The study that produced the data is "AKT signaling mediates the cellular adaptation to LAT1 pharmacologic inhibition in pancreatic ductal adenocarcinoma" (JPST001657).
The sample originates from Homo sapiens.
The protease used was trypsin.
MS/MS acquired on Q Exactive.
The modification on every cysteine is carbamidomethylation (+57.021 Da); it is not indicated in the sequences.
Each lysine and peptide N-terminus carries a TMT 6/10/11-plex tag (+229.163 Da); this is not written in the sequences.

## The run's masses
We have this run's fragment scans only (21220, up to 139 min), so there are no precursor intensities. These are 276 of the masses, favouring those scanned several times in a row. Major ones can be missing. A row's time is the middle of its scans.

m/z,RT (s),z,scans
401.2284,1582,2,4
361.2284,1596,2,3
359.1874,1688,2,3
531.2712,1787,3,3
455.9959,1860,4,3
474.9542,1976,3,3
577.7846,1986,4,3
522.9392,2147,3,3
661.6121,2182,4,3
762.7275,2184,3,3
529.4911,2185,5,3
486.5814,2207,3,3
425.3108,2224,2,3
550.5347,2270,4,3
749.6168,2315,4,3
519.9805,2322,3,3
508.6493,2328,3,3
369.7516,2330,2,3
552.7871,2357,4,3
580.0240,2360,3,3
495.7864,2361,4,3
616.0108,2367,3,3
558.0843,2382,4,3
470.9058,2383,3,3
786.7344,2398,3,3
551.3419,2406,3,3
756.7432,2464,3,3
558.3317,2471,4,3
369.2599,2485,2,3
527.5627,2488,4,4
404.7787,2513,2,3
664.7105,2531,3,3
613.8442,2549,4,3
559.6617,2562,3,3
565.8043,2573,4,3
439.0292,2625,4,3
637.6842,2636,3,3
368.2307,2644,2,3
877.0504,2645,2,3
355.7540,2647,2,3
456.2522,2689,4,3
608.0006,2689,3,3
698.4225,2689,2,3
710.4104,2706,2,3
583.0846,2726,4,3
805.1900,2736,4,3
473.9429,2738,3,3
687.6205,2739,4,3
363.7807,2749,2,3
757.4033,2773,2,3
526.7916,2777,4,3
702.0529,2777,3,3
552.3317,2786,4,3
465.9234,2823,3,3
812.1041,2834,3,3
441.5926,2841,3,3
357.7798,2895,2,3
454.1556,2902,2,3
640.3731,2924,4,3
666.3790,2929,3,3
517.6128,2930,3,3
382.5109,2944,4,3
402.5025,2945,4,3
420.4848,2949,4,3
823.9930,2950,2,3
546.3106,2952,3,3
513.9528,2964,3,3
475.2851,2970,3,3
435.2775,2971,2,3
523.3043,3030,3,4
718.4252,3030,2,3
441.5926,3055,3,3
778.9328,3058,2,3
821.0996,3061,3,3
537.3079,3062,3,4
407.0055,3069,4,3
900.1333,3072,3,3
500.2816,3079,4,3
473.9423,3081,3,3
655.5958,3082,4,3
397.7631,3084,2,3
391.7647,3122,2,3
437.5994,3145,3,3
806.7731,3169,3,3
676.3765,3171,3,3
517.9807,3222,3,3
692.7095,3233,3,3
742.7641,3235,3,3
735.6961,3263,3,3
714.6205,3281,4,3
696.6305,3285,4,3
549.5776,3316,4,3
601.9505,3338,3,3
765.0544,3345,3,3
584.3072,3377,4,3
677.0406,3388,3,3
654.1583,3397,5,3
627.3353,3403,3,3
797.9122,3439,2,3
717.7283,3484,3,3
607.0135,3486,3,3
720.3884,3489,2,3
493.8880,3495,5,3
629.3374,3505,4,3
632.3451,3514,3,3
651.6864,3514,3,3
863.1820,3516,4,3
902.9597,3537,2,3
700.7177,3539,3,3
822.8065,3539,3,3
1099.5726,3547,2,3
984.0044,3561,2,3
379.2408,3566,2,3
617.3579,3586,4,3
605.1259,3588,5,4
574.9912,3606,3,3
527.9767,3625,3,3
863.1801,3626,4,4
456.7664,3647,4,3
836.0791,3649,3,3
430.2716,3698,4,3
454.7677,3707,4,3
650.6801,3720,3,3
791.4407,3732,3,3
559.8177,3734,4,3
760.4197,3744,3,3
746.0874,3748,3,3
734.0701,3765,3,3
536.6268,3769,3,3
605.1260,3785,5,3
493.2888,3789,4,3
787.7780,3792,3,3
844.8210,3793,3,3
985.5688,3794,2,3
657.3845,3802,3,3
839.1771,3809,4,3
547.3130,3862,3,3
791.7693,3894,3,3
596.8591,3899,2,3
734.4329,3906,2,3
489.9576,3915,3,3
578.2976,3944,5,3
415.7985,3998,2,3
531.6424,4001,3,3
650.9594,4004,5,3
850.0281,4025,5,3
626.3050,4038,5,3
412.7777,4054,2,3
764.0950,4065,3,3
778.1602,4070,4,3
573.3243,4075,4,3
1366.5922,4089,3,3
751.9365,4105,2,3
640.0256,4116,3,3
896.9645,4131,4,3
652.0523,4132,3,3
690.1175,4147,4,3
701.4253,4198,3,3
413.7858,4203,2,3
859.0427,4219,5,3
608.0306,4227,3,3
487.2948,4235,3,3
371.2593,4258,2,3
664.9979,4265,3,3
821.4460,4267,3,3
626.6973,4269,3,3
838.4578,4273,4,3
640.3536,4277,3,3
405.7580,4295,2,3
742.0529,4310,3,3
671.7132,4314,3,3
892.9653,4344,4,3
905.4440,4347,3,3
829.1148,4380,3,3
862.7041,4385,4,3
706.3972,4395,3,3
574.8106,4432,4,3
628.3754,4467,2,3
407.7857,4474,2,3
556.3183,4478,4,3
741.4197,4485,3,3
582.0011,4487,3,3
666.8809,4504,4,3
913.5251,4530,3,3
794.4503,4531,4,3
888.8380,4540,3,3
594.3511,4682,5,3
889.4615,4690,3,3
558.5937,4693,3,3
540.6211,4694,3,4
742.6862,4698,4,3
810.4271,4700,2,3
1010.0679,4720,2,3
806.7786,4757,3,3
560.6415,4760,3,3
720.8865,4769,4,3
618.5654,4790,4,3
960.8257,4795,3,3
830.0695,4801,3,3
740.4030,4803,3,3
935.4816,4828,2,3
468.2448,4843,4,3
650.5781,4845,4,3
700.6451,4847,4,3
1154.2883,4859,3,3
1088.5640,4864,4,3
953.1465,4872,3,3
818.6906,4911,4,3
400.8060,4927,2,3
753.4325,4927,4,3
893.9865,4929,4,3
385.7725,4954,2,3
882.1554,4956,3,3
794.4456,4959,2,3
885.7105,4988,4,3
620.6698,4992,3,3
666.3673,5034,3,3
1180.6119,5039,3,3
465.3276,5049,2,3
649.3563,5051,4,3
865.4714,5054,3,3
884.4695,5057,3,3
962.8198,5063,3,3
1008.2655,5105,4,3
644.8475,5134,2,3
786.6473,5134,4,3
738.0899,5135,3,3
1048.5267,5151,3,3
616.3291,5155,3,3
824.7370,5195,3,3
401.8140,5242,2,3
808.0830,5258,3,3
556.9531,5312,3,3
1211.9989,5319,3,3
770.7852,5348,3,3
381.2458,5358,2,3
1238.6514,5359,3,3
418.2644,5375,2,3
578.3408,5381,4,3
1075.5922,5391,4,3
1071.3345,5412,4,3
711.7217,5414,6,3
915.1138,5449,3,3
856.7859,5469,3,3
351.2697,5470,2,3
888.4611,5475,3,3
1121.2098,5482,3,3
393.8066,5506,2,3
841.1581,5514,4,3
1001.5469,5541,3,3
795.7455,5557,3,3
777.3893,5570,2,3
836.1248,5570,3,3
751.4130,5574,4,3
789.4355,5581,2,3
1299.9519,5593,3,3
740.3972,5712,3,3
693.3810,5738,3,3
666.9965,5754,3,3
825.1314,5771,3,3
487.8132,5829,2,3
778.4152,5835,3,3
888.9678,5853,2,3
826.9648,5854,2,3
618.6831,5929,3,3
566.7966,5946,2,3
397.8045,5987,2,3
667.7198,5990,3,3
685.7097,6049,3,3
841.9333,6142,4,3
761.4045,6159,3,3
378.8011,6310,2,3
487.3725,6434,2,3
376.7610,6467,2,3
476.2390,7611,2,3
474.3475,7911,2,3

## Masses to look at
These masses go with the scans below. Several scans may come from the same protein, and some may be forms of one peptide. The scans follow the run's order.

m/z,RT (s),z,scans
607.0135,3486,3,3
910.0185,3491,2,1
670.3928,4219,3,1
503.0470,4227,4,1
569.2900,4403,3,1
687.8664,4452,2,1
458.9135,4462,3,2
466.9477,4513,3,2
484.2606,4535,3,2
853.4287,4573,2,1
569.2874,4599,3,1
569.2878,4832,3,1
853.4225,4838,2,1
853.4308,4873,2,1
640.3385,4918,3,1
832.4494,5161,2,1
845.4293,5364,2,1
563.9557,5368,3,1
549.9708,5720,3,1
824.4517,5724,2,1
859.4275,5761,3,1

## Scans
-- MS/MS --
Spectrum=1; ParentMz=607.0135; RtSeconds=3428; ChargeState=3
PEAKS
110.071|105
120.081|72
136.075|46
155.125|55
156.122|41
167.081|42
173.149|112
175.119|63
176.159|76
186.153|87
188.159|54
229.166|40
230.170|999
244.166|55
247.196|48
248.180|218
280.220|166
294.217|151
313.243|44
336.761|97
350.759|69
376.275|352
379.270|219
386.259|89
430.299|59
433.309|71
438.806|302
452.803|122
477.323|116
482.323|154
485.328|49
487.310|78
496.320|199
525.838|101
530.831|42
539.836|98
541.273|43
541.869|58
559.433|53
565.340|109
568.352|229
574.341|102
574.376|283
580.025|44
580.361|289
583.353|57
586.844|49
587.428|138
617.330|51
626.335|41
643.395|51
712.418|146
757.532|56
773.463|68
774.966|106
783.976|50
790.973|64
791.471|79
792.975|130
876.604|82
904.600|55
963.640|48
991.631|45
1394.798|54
Matched peaks: 376.275 y1 +K; 477.323 y2 +T; 574.376 y3 +P; 587.428 b1 +K; 294.217 b1 2+; 350.759 b2 2+ +L; 757.532 b3 +G; 379.270 b3 2+; 904.600 b4 +F; 452.803 b4 2+; 991.631 b5 +S; 496.320 b5 2+; 539.836 b6 2+ +S; 643.395 y4-H3PO4; 487.310 b5-H2O 2+; 530.831 b6-H2O 2+; 574.341 b7-H3PO4 2+; 559.433 a1; 876.604 a4; 963.640 a5; 120.081 F immonium; 230.170 tag ion
First choice: KLGFSSS(+79.97)PTK (fairly confident); alternatively KLGFSS(+79.97)SPTK (doubtful)
Too few site-determining ions to place the modification firmly.

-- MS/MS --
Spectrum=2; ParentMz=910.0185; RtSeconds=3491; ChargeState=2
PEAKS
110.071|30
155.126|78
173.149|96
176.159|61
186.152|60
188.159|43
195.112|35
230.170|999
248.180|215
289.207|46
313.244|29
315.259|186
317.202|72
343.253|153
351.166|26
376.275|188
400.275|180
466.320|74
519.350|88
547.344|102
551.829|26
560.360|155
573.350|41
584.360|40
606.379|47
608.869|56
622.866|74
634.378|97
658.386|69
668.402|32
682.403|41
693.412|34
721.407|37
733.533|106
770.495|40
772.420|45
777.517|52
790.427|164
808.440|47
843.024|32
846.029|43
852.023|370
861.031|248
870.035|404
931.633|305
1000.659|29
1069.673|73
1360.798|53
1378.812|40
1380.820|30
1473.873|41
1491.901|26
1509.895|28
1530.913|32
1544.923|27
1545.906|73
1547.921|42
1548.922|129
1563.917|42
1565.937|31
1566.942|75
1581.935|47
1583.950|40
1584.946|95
Matched peaks: 376.275 y1 +K; 733.533 y2 +K; 931.633 y4 +PT; 343.253 b1 +L; 400.275 b2 +G; 547.344 b3 +F; 634.378 b4 +S; 721.407 b5 +S; 1000.659 y5-H3PO4; 1378.812 y9-H3PO4; 790.427 b6-H3PO4; 315.259 a1; 519.350 a3; 606.379 a4; 693.412 a5; 861.031 precursor-H3PO4 2+; 230.170 tag ion
First choice: LGFSSS(+79.97)PTKK (confident)

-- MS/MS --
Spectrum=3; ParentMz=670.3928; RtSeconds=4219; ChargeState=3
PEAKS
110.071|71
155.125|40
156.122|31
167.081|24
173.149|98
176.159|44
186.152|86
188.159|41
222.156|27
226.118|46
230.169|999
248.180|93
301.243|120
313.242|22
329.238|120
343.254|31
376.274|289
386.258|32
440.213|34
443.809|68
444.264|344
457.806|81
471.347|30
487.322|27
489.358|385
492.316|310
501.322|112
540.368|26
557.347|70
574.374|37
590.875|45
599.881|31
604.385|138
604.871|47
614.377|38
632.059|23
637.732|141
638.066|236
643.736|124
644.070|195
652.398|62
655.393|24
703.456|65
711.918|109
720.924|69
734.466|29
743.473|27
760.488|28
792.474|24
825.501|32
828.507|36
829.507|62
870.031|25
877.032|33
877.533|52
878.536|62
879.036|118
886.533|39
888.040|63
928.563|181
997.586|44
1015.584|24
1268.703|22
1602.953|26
Matched peaks: 376.274 y1 +K; 489.358 y2 +I; 604.385 y3 +D; 703.456 y4 +V; 928.563 y6 +PQ; 329.238 b1 +V; 444.264 b2 +D; 557.347 b3 +L; 457.806 b4 2+ +K; 471.347 y2-H2O; 997.586 y7-H3PO4; 734.466 y9-H3PO4 2+; 492.316 b5-H3PO4 2+; 604.871 b7-H3PO4 2+; 711.918 b9-H3PO4 2+; 301.243 a1; 637.732 precursor-H3PO4 3+; 226.118 PQ internal; 440.213 PQVD internal; 230.169 tag ion; 638.066 precursor-H3PO4 3+ isotope
First choice: VDLKS(+79.97)PQVDIK (confident)

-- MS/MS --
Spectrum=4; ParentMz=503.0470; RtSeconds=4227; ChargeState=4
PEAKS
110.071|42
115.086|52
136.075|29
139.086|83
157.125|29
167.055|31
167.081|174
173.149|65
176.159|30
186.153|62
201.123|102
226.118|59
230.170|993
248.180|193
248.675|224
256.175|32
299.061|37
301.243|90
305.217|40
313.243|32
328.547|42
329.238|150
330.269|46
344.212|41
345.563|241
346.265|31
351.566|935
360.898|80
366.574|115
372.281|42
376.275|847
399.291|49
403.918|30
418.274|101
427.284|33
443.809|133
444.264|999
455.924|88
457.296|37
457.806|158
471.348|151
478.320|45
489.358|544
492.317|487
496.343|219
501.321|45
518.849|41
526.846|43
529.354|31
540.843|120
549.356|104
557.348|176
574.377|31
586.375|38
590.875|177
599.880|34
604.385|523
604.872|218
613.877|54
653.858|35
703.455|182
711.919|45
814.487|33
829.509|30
The same neutral mass as scan 3, in a different charge state and at about the same time. The peaks in common include scan 3's b1, b2, b3, b4 2+, y1, y2, y3 and y4.
Matched peaks: 376.275 y1 +K; 489.358 y2 +I; 604.385 y3 +D; 703.455 y4 +V; 329.238 b1 +V; 444.264 b2 +D; 557.348 b3 +L; 457.806 b4 2+ +K; 653.858 b7 2+ +S(+79.97)PQ; 471.348 y2-H2O; 586.375 y3-H2O; 814.487 y5-NH3; 492.317 b5-H3PO4 2+; 540.843 b6-H3PO4 2+; 604.872 b7-H3PO4 2+; 711.919 b9-H3PO4 2+; 301.243 a1; 529.354 a3; 226.118 PQ internal; 230.170 tag ion
First choice: VDLKS(+79.97)PQVDIK (confident)

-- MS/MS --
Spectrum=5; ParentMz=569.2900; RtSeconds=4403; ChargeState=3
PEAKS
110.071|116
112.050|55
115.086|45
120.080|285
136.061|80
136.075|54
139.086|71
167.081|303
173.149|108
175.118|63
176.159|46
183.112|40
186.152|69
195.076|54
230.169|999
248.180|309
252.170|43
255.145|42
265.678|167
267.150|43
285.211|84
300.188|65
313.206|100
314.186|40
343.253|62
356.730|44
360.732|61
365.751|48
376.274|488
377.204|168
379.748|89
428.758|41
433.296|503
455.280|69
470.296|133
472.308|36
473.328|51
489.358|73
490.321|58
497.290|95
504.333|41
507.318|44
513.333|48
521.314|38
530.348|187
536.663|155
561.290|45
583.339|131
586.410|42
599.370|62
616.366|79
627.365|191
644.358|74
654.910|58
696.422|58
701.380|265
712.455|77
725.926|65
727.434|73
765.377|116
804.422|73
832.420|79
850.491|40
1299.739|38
Matched peaks: 376.274 y1 +K; 433.296 y2 +G; 530.348 y3 +P; 265.678 y3 2+; 377.204 b1 +M(+15.99); 561.290 b3 +PS; 765.377 b5 +FG; 599.370 y4-H3PO4; 300.188 y4-H3PO4 2+; 712.455 y5-H3PO4; 356.730 y5-H3PO4 2+; 497.290 b3-CH4SO; 644.358 b4-CH4SO; 701.380 b5-CH4SO; 832.420 b6-CH4SO; 120.080 F immonium; 230.169 tag ion
First choice: M(+15.99)PSFGMLS(+79.97)PGK (fairly confident)

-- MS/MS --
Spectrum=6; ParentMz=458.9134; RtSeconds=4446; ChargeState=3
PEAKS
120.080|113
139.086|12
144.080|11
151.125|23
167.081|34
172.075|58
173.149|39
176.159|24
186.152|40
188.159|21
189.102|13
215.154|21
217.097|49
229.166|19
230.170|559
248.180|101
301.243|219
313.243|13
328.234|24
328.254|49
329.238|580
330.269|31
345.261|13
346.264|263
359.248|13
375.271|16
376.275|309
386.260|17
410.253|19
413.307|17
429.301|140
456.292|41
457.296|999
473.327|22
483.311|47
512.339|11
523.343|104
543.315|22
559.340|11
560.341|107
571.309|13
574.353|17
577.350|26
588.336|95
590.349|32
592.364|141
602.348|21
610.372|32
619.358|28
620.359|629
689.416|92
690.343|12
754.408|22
Matched peaks: 376.275 y1 +K; 523.343 y2 +F; 690.343 y3 +S(+79.97); 329.238 b1 +V; 457.296 b2 +Q; 588.336 b3 +M; 359.248 y1-NH3; 592.364 y3-H3PO4; 689.416 y4-H3PO4; 571.309 b3-NH3; 754.408 b5-H3PO4; 301.243 a1; 429.301 a2; 560.341 a3; 120.080 F immonium; 230.170 tag ion
First choice: VQMPS(+79.97)FK (confident)

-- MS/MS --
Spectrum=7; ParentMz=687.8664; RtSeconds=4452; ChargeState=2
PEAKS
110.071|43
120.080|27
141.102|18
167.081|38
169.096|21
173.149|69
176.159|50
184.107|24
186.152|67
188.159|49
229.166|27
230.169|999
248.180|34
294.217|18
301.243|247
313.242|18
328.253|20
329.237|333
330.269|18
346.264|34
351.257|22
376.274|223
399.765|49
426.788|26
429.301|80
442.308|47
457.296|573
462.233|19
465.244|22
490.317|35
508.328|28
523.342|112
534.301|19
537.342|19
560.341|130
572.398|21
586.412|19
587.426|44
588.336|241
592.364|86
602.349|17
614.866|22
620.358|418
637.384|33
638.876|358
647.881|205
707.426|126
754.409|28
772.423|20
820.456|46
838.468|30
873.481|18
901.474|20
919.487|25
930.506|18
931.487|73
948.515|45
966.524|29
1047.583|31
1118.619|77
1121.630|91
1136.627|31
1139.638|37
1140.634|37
The same neutral mass as scan 6, in a different charge state and at about the same time. Recurring here: scan 6's b1, b2, b3, y1 and y2.
Matched peaks: 376.274 y1 +K; 523.342 y2 +F; 329.237 b1 +V; 457.296 b2 +Q; 588.336 b3 +M; 592.364 y3-H3PO4; 820.456 y5-H3PO4; 948.515 y6-H3PO4; 754.409 b5-H3PO4; 901.474 b6-H3PO4; 301.243 a1; 429.301 a2; 560.341 a3; 638.876 precursor-H3PO4 2+; 120.080 F immonium; 230.169 tag ion
First choice: VQMPS(+79.97)FK (confident)

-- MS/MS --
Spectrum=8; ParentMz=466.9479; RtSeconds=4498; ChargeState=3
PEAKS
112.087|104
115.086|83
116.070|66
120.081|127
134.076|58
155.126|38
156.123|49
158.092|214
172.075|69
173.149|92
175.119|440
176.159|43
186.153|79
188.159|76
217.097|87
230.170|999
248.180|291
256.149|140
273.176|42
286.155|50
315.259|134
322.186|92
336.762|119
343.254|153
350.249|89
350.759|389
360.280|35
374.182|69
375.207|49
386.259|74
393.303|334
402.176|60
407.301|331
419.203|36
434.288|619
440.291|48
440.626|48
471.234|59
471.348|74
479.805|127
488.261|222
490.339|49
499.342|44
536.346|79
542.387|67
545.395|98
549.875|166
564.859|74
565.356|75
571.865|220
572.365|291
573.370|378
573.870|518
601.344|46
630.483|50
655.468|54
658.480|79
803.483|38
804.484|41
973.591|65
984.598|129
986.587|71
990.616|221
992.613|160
Matched peaks: 175.119 y1 +R; 322.186 y2 +F; 343.254 b1 +I; 350.759 b2 2+ +K; 407.301 b3 2+ +L; 158.092 y1-NH3; 488.261 y4-H3PO4; 601.344 y5-H3PO4; 479.805 y6-H3PO4 2+; 490.339 b5-H3PO4 2+; 315.259 a1; 434.288 precursor-H3PO4 3+; 112.087 R-NH3 immonium; 120.081 F immonium; 230.170 tag ion
First choice: IKLPS(+79.97)FR (confident)

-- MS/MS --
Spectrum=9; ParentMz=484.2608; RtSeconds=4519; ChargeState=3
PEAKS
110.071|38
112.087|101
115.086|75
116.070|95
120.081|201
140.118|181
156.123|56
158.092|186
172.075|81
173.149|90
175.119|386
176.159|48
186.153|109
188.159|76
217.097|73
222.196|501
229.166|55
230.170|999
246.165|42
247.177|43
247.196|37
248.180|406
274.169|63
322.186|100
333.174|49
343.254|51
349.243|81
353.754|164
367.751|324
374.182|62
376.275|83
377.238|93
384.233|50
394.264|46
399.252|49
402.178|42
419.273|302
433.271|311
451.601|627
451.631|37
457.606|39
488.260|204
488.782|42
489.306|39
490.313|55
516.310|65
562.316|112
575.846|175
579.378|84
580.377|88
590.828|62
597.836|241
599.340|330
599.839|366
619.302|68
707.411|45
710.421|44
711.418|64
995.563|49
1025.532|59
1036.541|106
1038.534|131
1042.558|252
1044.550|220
Matched peaks: 175.119 y1 +R; 322.186 y2 +F; 377.238 b1 +F; 367.751 b2 2+ +K; 433.271 b3 2+ +M; 158.092 y1-NH3; 488.260 y4-H3PO4; 619.302 y5-H3PO4; 488.782 y6-H3PO4 2+; 516.310 b5-H3PO4 2+; 349.243 a1; 451.601 precursor-H3PO4 3+; 112.087 R-NH3 immonium; 120.081 F immonium; 230.170 tag ion
First choice: FKMPS(+79.97)FR (confident)

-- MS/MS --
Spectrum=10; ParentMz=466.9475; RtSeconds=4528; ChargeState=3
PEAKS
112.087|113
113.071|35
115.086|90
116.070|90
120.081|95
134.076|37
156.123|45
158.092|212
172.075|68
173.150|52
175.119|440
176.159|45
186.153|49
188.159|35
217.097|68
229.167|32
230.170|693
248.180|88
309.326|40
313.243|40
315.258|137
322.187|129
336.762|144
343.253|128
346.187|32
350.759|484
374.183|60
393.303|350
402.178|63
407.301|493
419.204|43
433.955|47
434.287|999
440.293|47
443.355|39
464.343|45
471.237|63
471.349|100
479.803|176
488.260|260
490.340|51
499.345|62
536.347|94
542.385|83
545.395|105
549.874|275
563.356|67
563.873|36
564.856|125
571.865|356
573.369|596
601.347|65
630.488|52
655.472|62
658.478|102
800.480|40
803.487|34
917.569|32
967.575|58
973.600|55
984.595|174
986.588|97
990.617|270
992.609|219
Same precursor as scan 8. The peaks in common include that scan's b1, b2 2+, b3 2+, y1 and y2.
Matched peaks: 175.119 y1 +R; 322.187 y2 +F; 343.253 b1 +I; 350.759 b2 2+ +K; 407.301 b3 2+ +L; 158.092 y1-NH3; 488.260 y4-H3PO4; 601.347 y5-H3PO4; 479.803 y6-H3PO4 2+; 490.340 b5-H3PO4 2+; 563.873 b6-H3PO4 2+; 315.258 a1; 434.287 precursor-H3PO4 3+; 112.087 R-NH3 immonium; 120.081 F immonium; 230.170 tag ion
First choice: IKLPS(+79.97)FR (confident)

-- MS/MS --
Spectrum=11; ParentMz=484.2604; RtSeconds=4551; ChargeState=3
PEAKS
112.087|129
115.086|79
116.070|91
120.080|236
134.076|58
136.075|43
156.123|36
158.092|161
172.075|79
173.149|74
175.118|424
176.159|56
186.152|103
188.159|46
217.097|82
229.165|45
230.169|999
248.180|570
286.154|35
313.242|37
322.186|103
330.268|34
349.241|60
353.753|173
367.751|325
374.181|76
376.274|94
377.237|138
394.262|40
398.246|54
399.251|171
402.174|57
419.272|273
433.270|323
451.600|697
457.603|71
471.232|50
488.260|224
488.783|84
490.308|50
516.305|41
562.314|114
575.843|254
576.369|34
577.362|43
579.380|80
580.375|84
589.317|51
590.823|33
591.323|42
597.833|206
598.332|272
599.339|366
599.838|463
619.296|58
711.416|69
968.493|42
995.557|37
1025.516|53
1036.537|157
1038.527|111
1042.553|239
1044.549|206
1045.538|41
Same precursor as scan 9. Recurring here: that scan's b1, b2 2+, b3 2+, y1 and y2.
Matched peaks: 175.118 y1 +R; 322.186 y2 +F; 377.237 b1 +F; 367.751 b2 2+ +K; 433.270 b3 2+ +M; 158.092 y1-NH3; 488.260 y4-H3PO4; 619.296 y5-H3PO4; 488.783 y6-H3PO4 2+; 516.305 b5-H3PO4 2+; 349.241 a1; 451.600 precursor-H3PO4 3+; 112.087 R-NH3 immonium; 120.080 F immonium; 230.169 tag ion
First choice: FKMPS(+79.97)FR (confident)

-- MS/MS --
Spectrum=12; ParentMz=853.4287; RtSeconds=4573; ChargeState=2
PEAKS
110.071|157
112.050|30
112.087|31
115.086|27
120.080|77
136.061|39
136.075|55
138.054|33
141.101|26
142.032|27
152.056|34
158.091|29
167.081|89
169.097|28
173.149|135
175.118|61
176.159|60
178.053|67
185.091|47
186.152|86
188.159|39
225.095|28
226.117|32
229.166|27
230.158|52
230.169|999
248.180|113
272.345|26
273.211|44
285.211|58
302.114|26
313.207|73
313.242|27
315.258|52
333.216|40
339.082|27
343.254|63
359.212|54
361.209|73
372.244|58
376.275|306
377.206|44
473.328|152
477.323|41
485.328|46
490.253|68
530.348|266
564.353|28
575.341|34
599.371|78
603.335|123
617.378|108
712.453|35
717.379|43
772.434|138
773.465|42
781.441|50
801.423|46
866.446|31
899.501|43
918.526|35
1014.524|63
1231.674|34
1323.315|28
Same neutral mass as scan 5, in a different charge state, but 3 min later. A modification may sit on another residue here, which would move the fragments between the two sites. Recurring here: scan 5's b1, y1 and y3.
Matched peaks: 376.275 y1 +K; 530.348 y3 +PG; 617.378 y4 +S; 918.526 y7 +GML; 377.206 b1 +M(+15.99); 599.371 y4-H2O; 712.453 y5-H2O; 1231.674 y10-H3PO4; 120.080 F immonium; 230.169 tag ion
First choice: M(+15.99)PS(+79.97)FGMLSPGK (leaning); alternatively M(+15.99)PSFGMLS(+79.97)PGK (doubtful)
Too few site-determining ions to place the modification firmly.

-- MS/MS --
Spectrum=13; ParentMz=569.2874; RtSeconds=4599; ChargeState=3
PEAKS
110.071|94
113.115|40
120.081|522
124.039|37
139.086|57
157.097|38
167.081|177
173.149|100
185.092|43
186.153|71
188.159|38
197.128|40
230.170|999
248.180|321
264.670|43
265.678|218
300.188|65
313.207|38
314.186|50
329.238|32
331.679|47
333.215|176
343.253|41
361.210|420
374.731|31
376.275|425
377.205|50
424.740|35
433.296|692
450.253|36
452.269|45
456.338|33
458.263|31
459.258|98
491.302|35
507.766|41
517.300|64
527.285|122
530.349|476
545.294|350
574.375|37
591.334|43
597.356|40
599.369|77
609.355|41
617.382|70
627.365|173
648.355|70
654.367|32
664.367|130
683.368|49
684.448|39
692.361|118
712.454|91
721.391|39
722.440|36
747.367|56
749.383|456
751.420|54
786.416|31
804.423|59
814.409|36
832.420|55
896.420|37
Same precursor as scan 5, but 3 min later. A modification may sit on another residue here, which would move the fragments between the two sites. Recurring here: scan 5's y1, y2, y3 and y3 2+.
Matched peaks: 376.275 y1 +K; 433.296 y2 +G; 530.349 y3 +P; 265.678 y3 2+; 361.210 b1 +M; 458.263 b2 +P; 545.294 b3 +S; 692.361 b4 +F; 749.383 b5 +G; 896.420 b6 +M(+15.99); 599.369 y4-H3PO4; 300.188 y4-H3PO4 2+; 712.454 y5-H3PO4; 527.285 b3-H2O; 832.420 b6-CH4SO; 333.215 a1; 517.300 a3; 664.367 a4; 721.391 a5; 157.097 PS-CO internal; 167.081 PS-H2O internal; 185.092 PS internal; 120.081 F immonium; 230.170 tag ion
First choice: MPSFGM(+15.99)LS(+79.97)PGK (confident)

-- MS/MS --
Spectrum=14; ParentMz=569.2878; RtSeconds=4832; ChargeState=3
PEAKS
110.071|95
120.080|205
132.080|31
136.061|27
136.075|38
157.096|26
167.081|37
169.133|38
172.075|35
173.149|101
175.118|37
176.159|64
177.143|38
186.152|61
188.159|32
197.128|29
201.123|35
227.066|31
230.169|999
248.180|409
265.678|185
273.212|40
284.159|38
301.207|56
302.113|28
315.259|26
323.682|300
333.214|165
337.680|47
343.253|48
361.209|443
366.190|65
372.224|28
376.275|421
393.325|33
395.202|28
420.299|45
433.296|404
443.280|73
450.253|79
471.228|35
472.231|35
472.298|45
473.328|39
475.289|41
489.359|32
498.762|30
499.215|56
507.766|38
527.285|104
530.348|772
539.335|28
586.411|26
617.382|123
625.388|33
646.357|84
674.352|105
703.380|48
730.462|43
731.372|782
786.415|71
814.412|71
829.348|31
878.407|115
The same precursor as scan 13, but 4 min later. A modification may sit on another residue here, which would move the fragments between the two sites. Shared peaks include that scan's b1, y1, y2, y3 and y3 2+.
Matched peaks: 376.275 y1 +K; 433.296 y2 +G; 530.348 y3 +P; 265.678 y3 2+; 617.382 y4 +S; 730.462 y5 +L; 361.209 b1 +M; 829.348 b5; 527.285 b3-H3PO4; 674.352 b4-H3PO4; 731.372 b5-H3PO4; 878.407 b6-H3PO4; 333.214 a1; 201.123 LS internal; 120.080 F immonium; 230.169 tag ion
First choice: MPS(+79.97)FGM(+15.99)LSPGK (confident)

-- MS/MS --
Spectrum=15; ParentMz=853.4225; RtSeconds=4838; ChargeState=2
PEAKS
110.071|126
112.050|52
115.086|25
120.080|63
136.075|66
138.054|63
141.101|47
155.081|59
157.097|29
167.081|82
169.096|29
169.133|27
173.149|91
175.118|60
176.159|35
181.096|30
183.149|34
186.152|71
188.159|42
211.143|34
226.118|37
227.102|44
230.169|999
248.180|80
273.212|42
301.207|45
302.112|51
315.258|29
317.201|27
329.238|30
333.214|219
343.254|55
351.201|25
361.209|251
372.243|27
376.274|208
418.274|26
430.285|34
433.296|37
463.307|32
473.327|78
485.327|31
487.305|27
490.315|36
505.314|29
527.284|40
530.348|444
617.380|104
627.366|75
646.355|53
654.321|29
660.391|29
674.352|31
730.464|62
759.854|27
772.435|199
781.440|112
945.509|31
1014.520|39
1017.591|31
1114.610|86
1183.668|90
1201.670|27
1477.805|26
Same neutral mass as scan 13, in a different charge state, but 4 min later. A modification may sit on another residue here, which would move the fragments between the two sites. Shared peaks include scan 13's b1, y1, y2 and y3.
Matched peaks: 376.274 y1 +K; 433.296 y2 +G; 530.348 y3 +P; 617.380 y4 +S; 730.464 y5 +L; 361.209 b1 +M; 1017.591 y8-CH4SO; 527.284 b3-H3PO4; 674.352 b4-H3PO4; 333.214 a1; 120.080 F immonium; 230.169 tag ion
First choice: MPS(+79.97)FGM(+15.99)LSPGK (confident)

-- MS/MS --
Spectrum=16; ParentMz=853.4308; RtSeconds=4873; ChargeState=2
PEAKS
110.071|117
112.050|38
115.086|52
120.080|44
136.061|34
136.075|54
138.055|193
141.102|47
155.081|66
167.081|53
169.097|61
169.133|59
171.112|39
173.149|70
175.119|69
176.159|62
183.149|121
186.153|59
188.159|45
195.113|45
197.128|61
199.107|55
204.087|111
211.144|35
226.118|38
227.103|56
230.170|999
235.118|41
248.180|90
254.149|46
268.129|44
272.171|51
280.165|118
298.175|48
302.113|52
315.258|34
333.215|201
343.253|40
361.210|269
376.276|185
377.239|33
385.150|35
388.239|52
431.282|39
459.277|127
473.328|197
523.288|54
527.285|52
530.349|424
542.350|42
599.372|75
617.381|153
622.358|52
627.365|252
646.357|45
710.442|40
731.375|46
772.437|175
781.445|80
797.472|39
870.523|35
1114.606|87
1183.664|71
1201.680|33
The same neutral mass as scan 14, at another charge. Recurring here: scan 14's b1, y1, y3 and y4.
Matched peaks: 376.276 y1 +K; 530.349 y3 +PG; 617.381 y4 +S; 361.210 b1 +M; 599.372 y4-H2O; 870.523 y7-CH4SO; 527.285 b3-H3PO4; 731.375 b5-H3PO4; 333.215 a1; 280.165 LSP-H2O internal; 298.175 LSP internal; 120.080 F immonium; 230.170 tag ion
First choice: MPS(+79.97)FGM(+15.99)LSPGK (confident)

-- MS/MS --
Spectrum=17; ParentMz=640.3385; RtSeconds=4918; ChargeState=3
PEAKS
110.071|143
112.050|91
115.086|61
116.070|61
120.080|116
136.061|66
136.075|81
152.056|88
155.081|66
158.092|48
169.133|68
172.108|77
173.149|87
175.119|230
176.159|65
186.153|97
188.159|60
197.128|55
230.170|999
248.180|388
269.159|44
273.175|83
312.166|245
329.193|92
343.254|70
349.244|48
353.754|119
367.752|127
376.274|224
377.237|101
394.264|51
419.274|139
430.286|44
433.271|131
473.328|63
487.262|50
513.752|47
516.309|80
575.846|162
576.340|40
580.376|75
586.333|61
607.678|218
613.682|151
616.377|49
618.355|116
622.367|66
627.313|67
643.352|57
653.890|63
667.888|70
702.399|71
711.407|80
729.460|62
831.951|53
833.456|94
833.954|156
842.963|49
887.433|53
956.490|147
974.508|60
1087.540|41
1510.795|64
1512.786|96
Matched peaks: 175.119 y1 +R; 329.193 y3 +PG; 487.262 y5 +SA; 586.333 y6 +V; 643.352 y7 +G; 377.237 b1 +F; 367.752 b2 2+ +K; 433.271 b3 2+ +M; 158.092 y1-NH3; 312.166 y3-NH3; 956.490 y10-H3PO4; 1087.540 y11-H3PO4; 516.309 b5-H3PO4 2+; 618.355 b7-H3PO4 2+; 667.888 b8-H3PO4 2+; 711.407 b9-H3PO4 2+; 349.244 a1; 607.678 precursor-H3PO4 3+; 120.080 F immonium; 230.170 tag ion
First choice: FKMPS(+79.97)FGVSAPGR (confident)

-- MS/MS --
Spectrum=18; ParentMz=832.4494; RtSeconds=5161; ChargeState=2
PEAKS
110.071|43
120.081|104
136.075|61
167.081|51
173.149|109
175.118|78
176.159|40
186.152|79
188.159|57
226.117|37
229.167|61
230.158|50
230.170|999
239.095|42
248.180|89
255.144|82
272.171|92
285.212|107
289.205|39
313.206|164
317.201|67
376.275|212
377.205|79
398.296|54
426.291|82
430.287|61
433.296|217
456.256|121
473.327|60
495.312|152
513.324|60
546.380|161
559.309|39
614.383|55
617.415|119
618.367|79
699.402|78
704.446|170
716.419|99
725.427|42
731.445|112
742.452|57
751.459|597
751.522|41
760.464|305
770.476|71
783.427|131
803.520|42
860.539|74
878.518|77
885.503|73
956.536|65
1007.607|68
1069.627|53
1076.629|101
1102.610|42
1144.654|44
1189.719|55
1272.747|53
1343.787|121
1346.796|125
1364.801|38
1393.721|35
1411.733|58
Matched peaks: 376.275 y1 +K; 433.296 y2 +G; 546.380 y3 +L; 617.415 y4 +A; 704.446 y5 +S; 803.520 y6 +V; 860.539 y7 +G; 1007.607 y8 +F; 377.205 b1 +M(+15.99); 1076.629 y9-H3PO4; 1189.719 y10-H3PO4; 426.291 b2-CH4SO; 559.309 b3-H3PO4; 120.081 F immonium; 230.170 tag ion
First choice: M(+15.99)LS(+79.97)FGVSALGK (confident)

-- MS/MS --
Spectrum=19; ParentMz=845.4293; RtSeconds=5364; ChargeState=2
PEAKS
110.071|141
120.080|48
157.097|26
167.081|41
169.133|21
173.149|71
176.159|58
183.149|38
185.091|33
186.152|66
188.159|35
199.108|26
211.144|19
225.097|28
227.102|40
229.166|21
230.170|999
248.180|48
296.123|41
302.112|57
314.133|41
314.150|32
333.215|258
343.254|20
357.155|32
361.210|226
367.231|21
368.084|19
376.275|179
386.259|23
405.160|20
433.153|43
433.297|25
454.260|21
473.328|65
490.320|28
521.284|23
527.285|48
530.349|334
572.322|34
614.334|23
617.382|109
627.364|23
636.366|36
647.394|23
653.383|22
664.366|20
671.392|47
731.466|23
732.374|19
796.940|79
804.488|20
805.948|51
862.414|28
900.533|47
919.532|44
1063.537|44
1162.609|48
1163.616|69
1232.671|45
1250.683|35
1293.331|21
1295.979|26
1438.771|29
Relative to scan 15, this peptide measures about 15.99 Da lighter. The peaks in common include scan 15's b1, y1, y2, y3 and y4.
Matched peaks: 376.275 y1 +K; 433.297 y2 +G; 530.349 y3 +P; 617.382 y4 +S; 361.210 b1 +M; 527.285 b3-H3PO4; 862.414 b6-H3PO4; 333.215 a1; 120.080 F immonium; 230.170 tag ion
First choice: MPS(+79.97)FGMLSPGK (confident)

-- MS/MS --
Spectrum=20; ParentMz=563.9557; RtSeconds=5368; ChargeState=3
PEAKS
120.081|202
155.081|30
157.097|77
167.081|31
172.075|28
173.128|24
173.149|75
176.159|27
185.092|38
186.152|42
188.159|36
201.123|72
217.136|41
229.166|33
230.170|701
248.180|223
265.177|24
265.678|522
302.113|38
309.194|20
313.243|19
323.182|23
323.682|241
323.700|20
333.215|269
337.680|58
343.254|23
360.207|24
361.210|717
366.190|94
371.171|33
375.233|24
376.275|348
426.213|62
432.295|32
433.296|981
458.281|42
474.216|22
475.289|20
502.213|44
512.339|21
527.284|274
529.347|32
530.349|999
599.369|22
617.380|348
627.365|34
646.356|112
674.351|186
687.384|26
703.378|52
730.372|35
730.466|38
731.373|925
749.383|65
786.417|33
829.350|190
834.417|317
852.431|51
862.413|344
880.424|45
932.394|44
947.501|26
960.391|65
The same neutral mass as scan 19, in a different charge state and at about the same time. Recurring here: that scan's b1, y1, y2, y3 and y4.
Matched peaks: 376.275 y1 +K; 433.296 y2 +G; 530.349 y3 +P; 265.678 y3 2+; 617.380 y4 +S; 309.194 y4 2+; 730.466 y5 +L; 361.210 b1 +M; 829.350 b5; 960.391 b6 +M; 512.339 y3-H2O; 599.369 y4-H2O; 527.284 b3-H3PO4; 674.351 b4-H3PO4; 731.373 b5-H3PO4; 862.413 b6-H3PO4; 333.215 a1; 932.394 a6; 155.081 PG internal; 157.097 SP-CO internal; 167.081 SP-H2O internal; 173.128 LS-CO internal; 185.092 SP internal; 201.123 LS internal; 120.081 F immonium; 230.170 tag ion
First choice: MPS(+79.97)FGMLSPGK (confident)

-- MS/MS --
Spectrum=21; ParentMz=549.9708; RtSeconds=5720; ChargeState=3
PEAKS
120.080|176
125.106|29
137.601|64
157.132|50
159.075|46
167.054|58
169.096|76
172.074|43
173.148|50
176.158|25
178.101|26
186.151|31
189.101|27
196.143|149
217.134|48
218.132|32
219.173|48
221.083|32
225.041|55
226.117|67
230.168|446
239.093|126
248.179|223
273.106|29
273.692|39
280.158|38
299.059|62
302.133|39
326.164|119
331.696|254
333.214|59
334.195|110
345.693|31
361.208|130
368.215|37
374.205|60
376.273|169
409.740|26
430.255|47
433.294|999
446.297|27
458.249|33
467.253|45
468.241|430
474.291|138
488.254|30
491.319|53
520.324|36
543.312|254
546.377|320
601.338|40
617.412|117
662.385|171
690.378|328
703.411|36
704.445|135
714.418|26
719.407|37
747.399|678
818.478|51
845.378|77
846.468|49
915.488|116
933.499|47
Against scan 18, this peptide measures about 15.99 Da lighter. The peaks in common include that scan's y1, y2, y3, y4 and y5. Moved by the same mass: that scan's b1 to 361.208.
Matched peaks: 376.273 y1 +K; 433.294 y2 +G; 546.377 y3 +L; 273.692 y3 2+; 617.412 y4 +A; 704.445 y5 +S; 361.208 b1 +M; 474.291 b2 +L; 845.378 b5 +S(+79.97)FG; 543.312 b3-H3PO4; 690.378 b4-H3PO4; 747.399 b5-H3PO4; 846.468 b6-H3PO4; 933.499 b7-H3PO4; 333.214 a1; 446.297 a2; 159.075 SA internal; 120.080 F immonium; 230.168 tag ion
First choice: MLS(+79.97)FGVSALGK (confident)

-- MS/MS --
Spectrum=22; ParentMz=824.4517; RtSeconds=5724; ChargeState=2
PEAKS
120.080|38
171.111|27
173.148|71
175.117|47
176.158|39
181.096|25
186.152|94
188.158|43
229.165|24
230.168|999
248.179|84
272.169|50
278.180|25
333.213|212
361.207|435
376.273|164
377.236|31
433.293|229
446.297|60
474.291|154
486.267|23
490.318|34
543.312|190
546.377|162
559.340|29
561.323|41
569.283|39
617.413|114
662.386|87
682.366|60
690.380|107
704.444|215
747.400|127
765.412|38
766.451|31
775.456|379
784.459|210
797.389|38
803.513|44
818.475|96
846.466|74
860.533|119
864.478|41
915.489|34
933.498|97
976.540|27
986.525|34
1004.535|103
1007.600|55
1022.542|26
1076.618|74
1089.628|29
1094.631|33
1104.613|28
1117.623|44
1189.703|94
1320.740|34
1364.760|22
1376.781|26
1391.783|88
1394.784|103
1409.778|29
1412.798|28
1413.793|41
The same neutral mass as scan 21, in a different charge state and at about the same time. The peaks in common include that scan's b1, b2, y1, y2, y3, y4 and y5.
Matched peaks: 376.273 y1 +K; 433.293 y2 +G; 546.377 y3 +L; 617.413 y4 +A; 704.444 y5 +S; 803.513 y6 +V; 860.533 y7 +G; 1007.600 y8 +F; 361.207 b1 +M; 474.291 b2 +L; 1076.618 y9-H3PO4; 1189.703 y10-H3PO4; 543.312 b3-H3PO4; 690.380 b4-H3PO4; 747.400 b5-H3PO4; 846.466 b6-H3PO4; 933.498 b7-H3PO4; 1004.535 b8-H3PO4; 1117.623 b9-H3PO4; 333.213 a1; 446.297 a2; 775.456 precursor-H3PO4 2+; 171.111 LG internal; 120.080 F immonium; 230.168 tag ion
First choice: MLS(+79.97)FGVSALGK (confident)

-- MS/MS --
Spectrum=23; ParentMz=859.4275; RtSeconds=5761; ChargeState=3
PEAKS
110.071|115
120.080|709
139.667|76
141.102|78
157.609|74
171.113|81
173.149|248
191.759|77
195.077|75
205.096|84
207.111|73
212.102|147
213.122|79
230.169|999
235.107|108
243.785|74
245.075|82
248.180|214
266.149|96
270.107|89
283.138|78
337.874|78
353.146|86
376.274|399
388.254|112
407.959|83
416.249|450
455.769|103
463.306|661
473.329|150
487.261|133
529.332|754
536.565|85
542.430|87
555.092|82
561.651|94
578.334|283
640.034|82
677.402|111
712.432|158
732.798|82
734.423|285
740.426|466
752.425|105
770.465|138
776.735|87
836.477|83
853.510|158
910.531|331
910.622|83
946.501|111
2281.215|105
Matched peaks: 376.274 y1 +K; 463.306 y2 +S; 578.334 y3 +D; 677.402 y4 +V; 734.423 y5 +G; 416.249 b1 +W; 529.332 b2 +L; 740.426 b4 +PN; 853.510 b5 +I; 910.531 b6 +G; 946.501 y7-H2O; 836.477 b5-NH3; 388.254 a1; 712.432 a4; 171.113 IG internal; 205.096 GF internal; 212.102 PN internal; 245.075 DE internal; 120.080 F immonium; 230.169 tag ion
First choice: WLPNIGFS(+79.97)SSVDETGVDSK (doubtful); alternatively WLPNIGFSS(+79.97)SVDETGVDSK (doubtful); alternatively WLPNIGFSSSVDET(+79.97)GVDSK (doubtful); alternatively WLPNIGFSSS(+79.97)VDETGVDSK (doubtful)
Too few site-determining ions to place the modification firmly.

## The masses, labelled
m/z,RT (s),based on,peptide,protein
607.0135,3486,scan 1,KLGFSSS(+79.97)PTK (site uncertain),AHNAK2
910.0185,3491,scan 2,LGFSSS(+79.97)PTKK,AHNAK2
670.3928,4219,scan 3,VDLKS(+79.97)PQVDIK,AHNAK2
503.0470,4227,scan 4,VDLKS(+79.97)PQVDIK,AHNAK2
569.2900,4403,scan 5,M(+15.99)PSFGMLS(+79.97)PGK,AHNAK2
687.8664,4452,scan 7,VQMPS(+79.97)FK,AHNAK2
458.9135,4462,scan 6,VQMPS(+79.97)FK,AHNAK2
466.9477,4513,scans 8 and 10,IKLPS(+79.97)FR,AHNAK2
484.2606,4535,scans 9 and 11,FKMPS(+79.97)FR,AHNAK2
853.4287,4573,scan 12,M(+15.99)PS(+79.97)FGMLSPGK (site uncertain),AHNAK2
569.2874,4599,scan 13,MPSFGM(+15.99)LS(+79.97)PGK,AHNAK2
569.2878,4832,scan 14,MPS(+79.97)FGM(+15.99)LSPGK,AHNAK2
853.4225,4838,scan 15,MPS(+79.97)FGM(+15.99)LSPGK,AHNAK2
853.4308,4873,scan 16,MPS(+79.97)FGM(+15.99)LSPGK,AHNAK2
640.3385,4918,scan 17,FKMPS(+79.97)FGVSAPGR,AHNAK2
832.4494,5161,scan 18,M(+15.99)LS(+79.97)FGVSALGK,AHNAK2
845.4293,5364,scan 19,MPS(+79.97)FGMLSPGK,AHNAK2
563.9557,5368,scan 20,MPS(+79.97)FGMLSPGK,AHNAK2
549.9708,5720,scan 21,MLS(+79.97)FGVSALGK,AHNAK2
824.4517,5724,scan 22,MLS(+79.97)FGVSALGK,AHNAK2
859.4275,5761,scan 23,WLPNIGFS(+79.97)SSVDETGVDSK (site uncertain),AHNAK2

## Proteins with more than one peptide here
- Scans 1, 2, 3, 4, 5, 6, 7, 8, 9, 10, 11, 12, 13, 14, 15, 16, 17, 18, 19, 20, 21, 22 and 23: 10 peptides of Protein AHNAK2 (AHNAK2, Q8IVF2). These scans cover residues 1579-1585, 1993-2005, 2325-2335, 2653-2659, 3404-3414, 4470-4480, 4958-4964, 5648-5666 and 5701-5711 of its 5795 residues.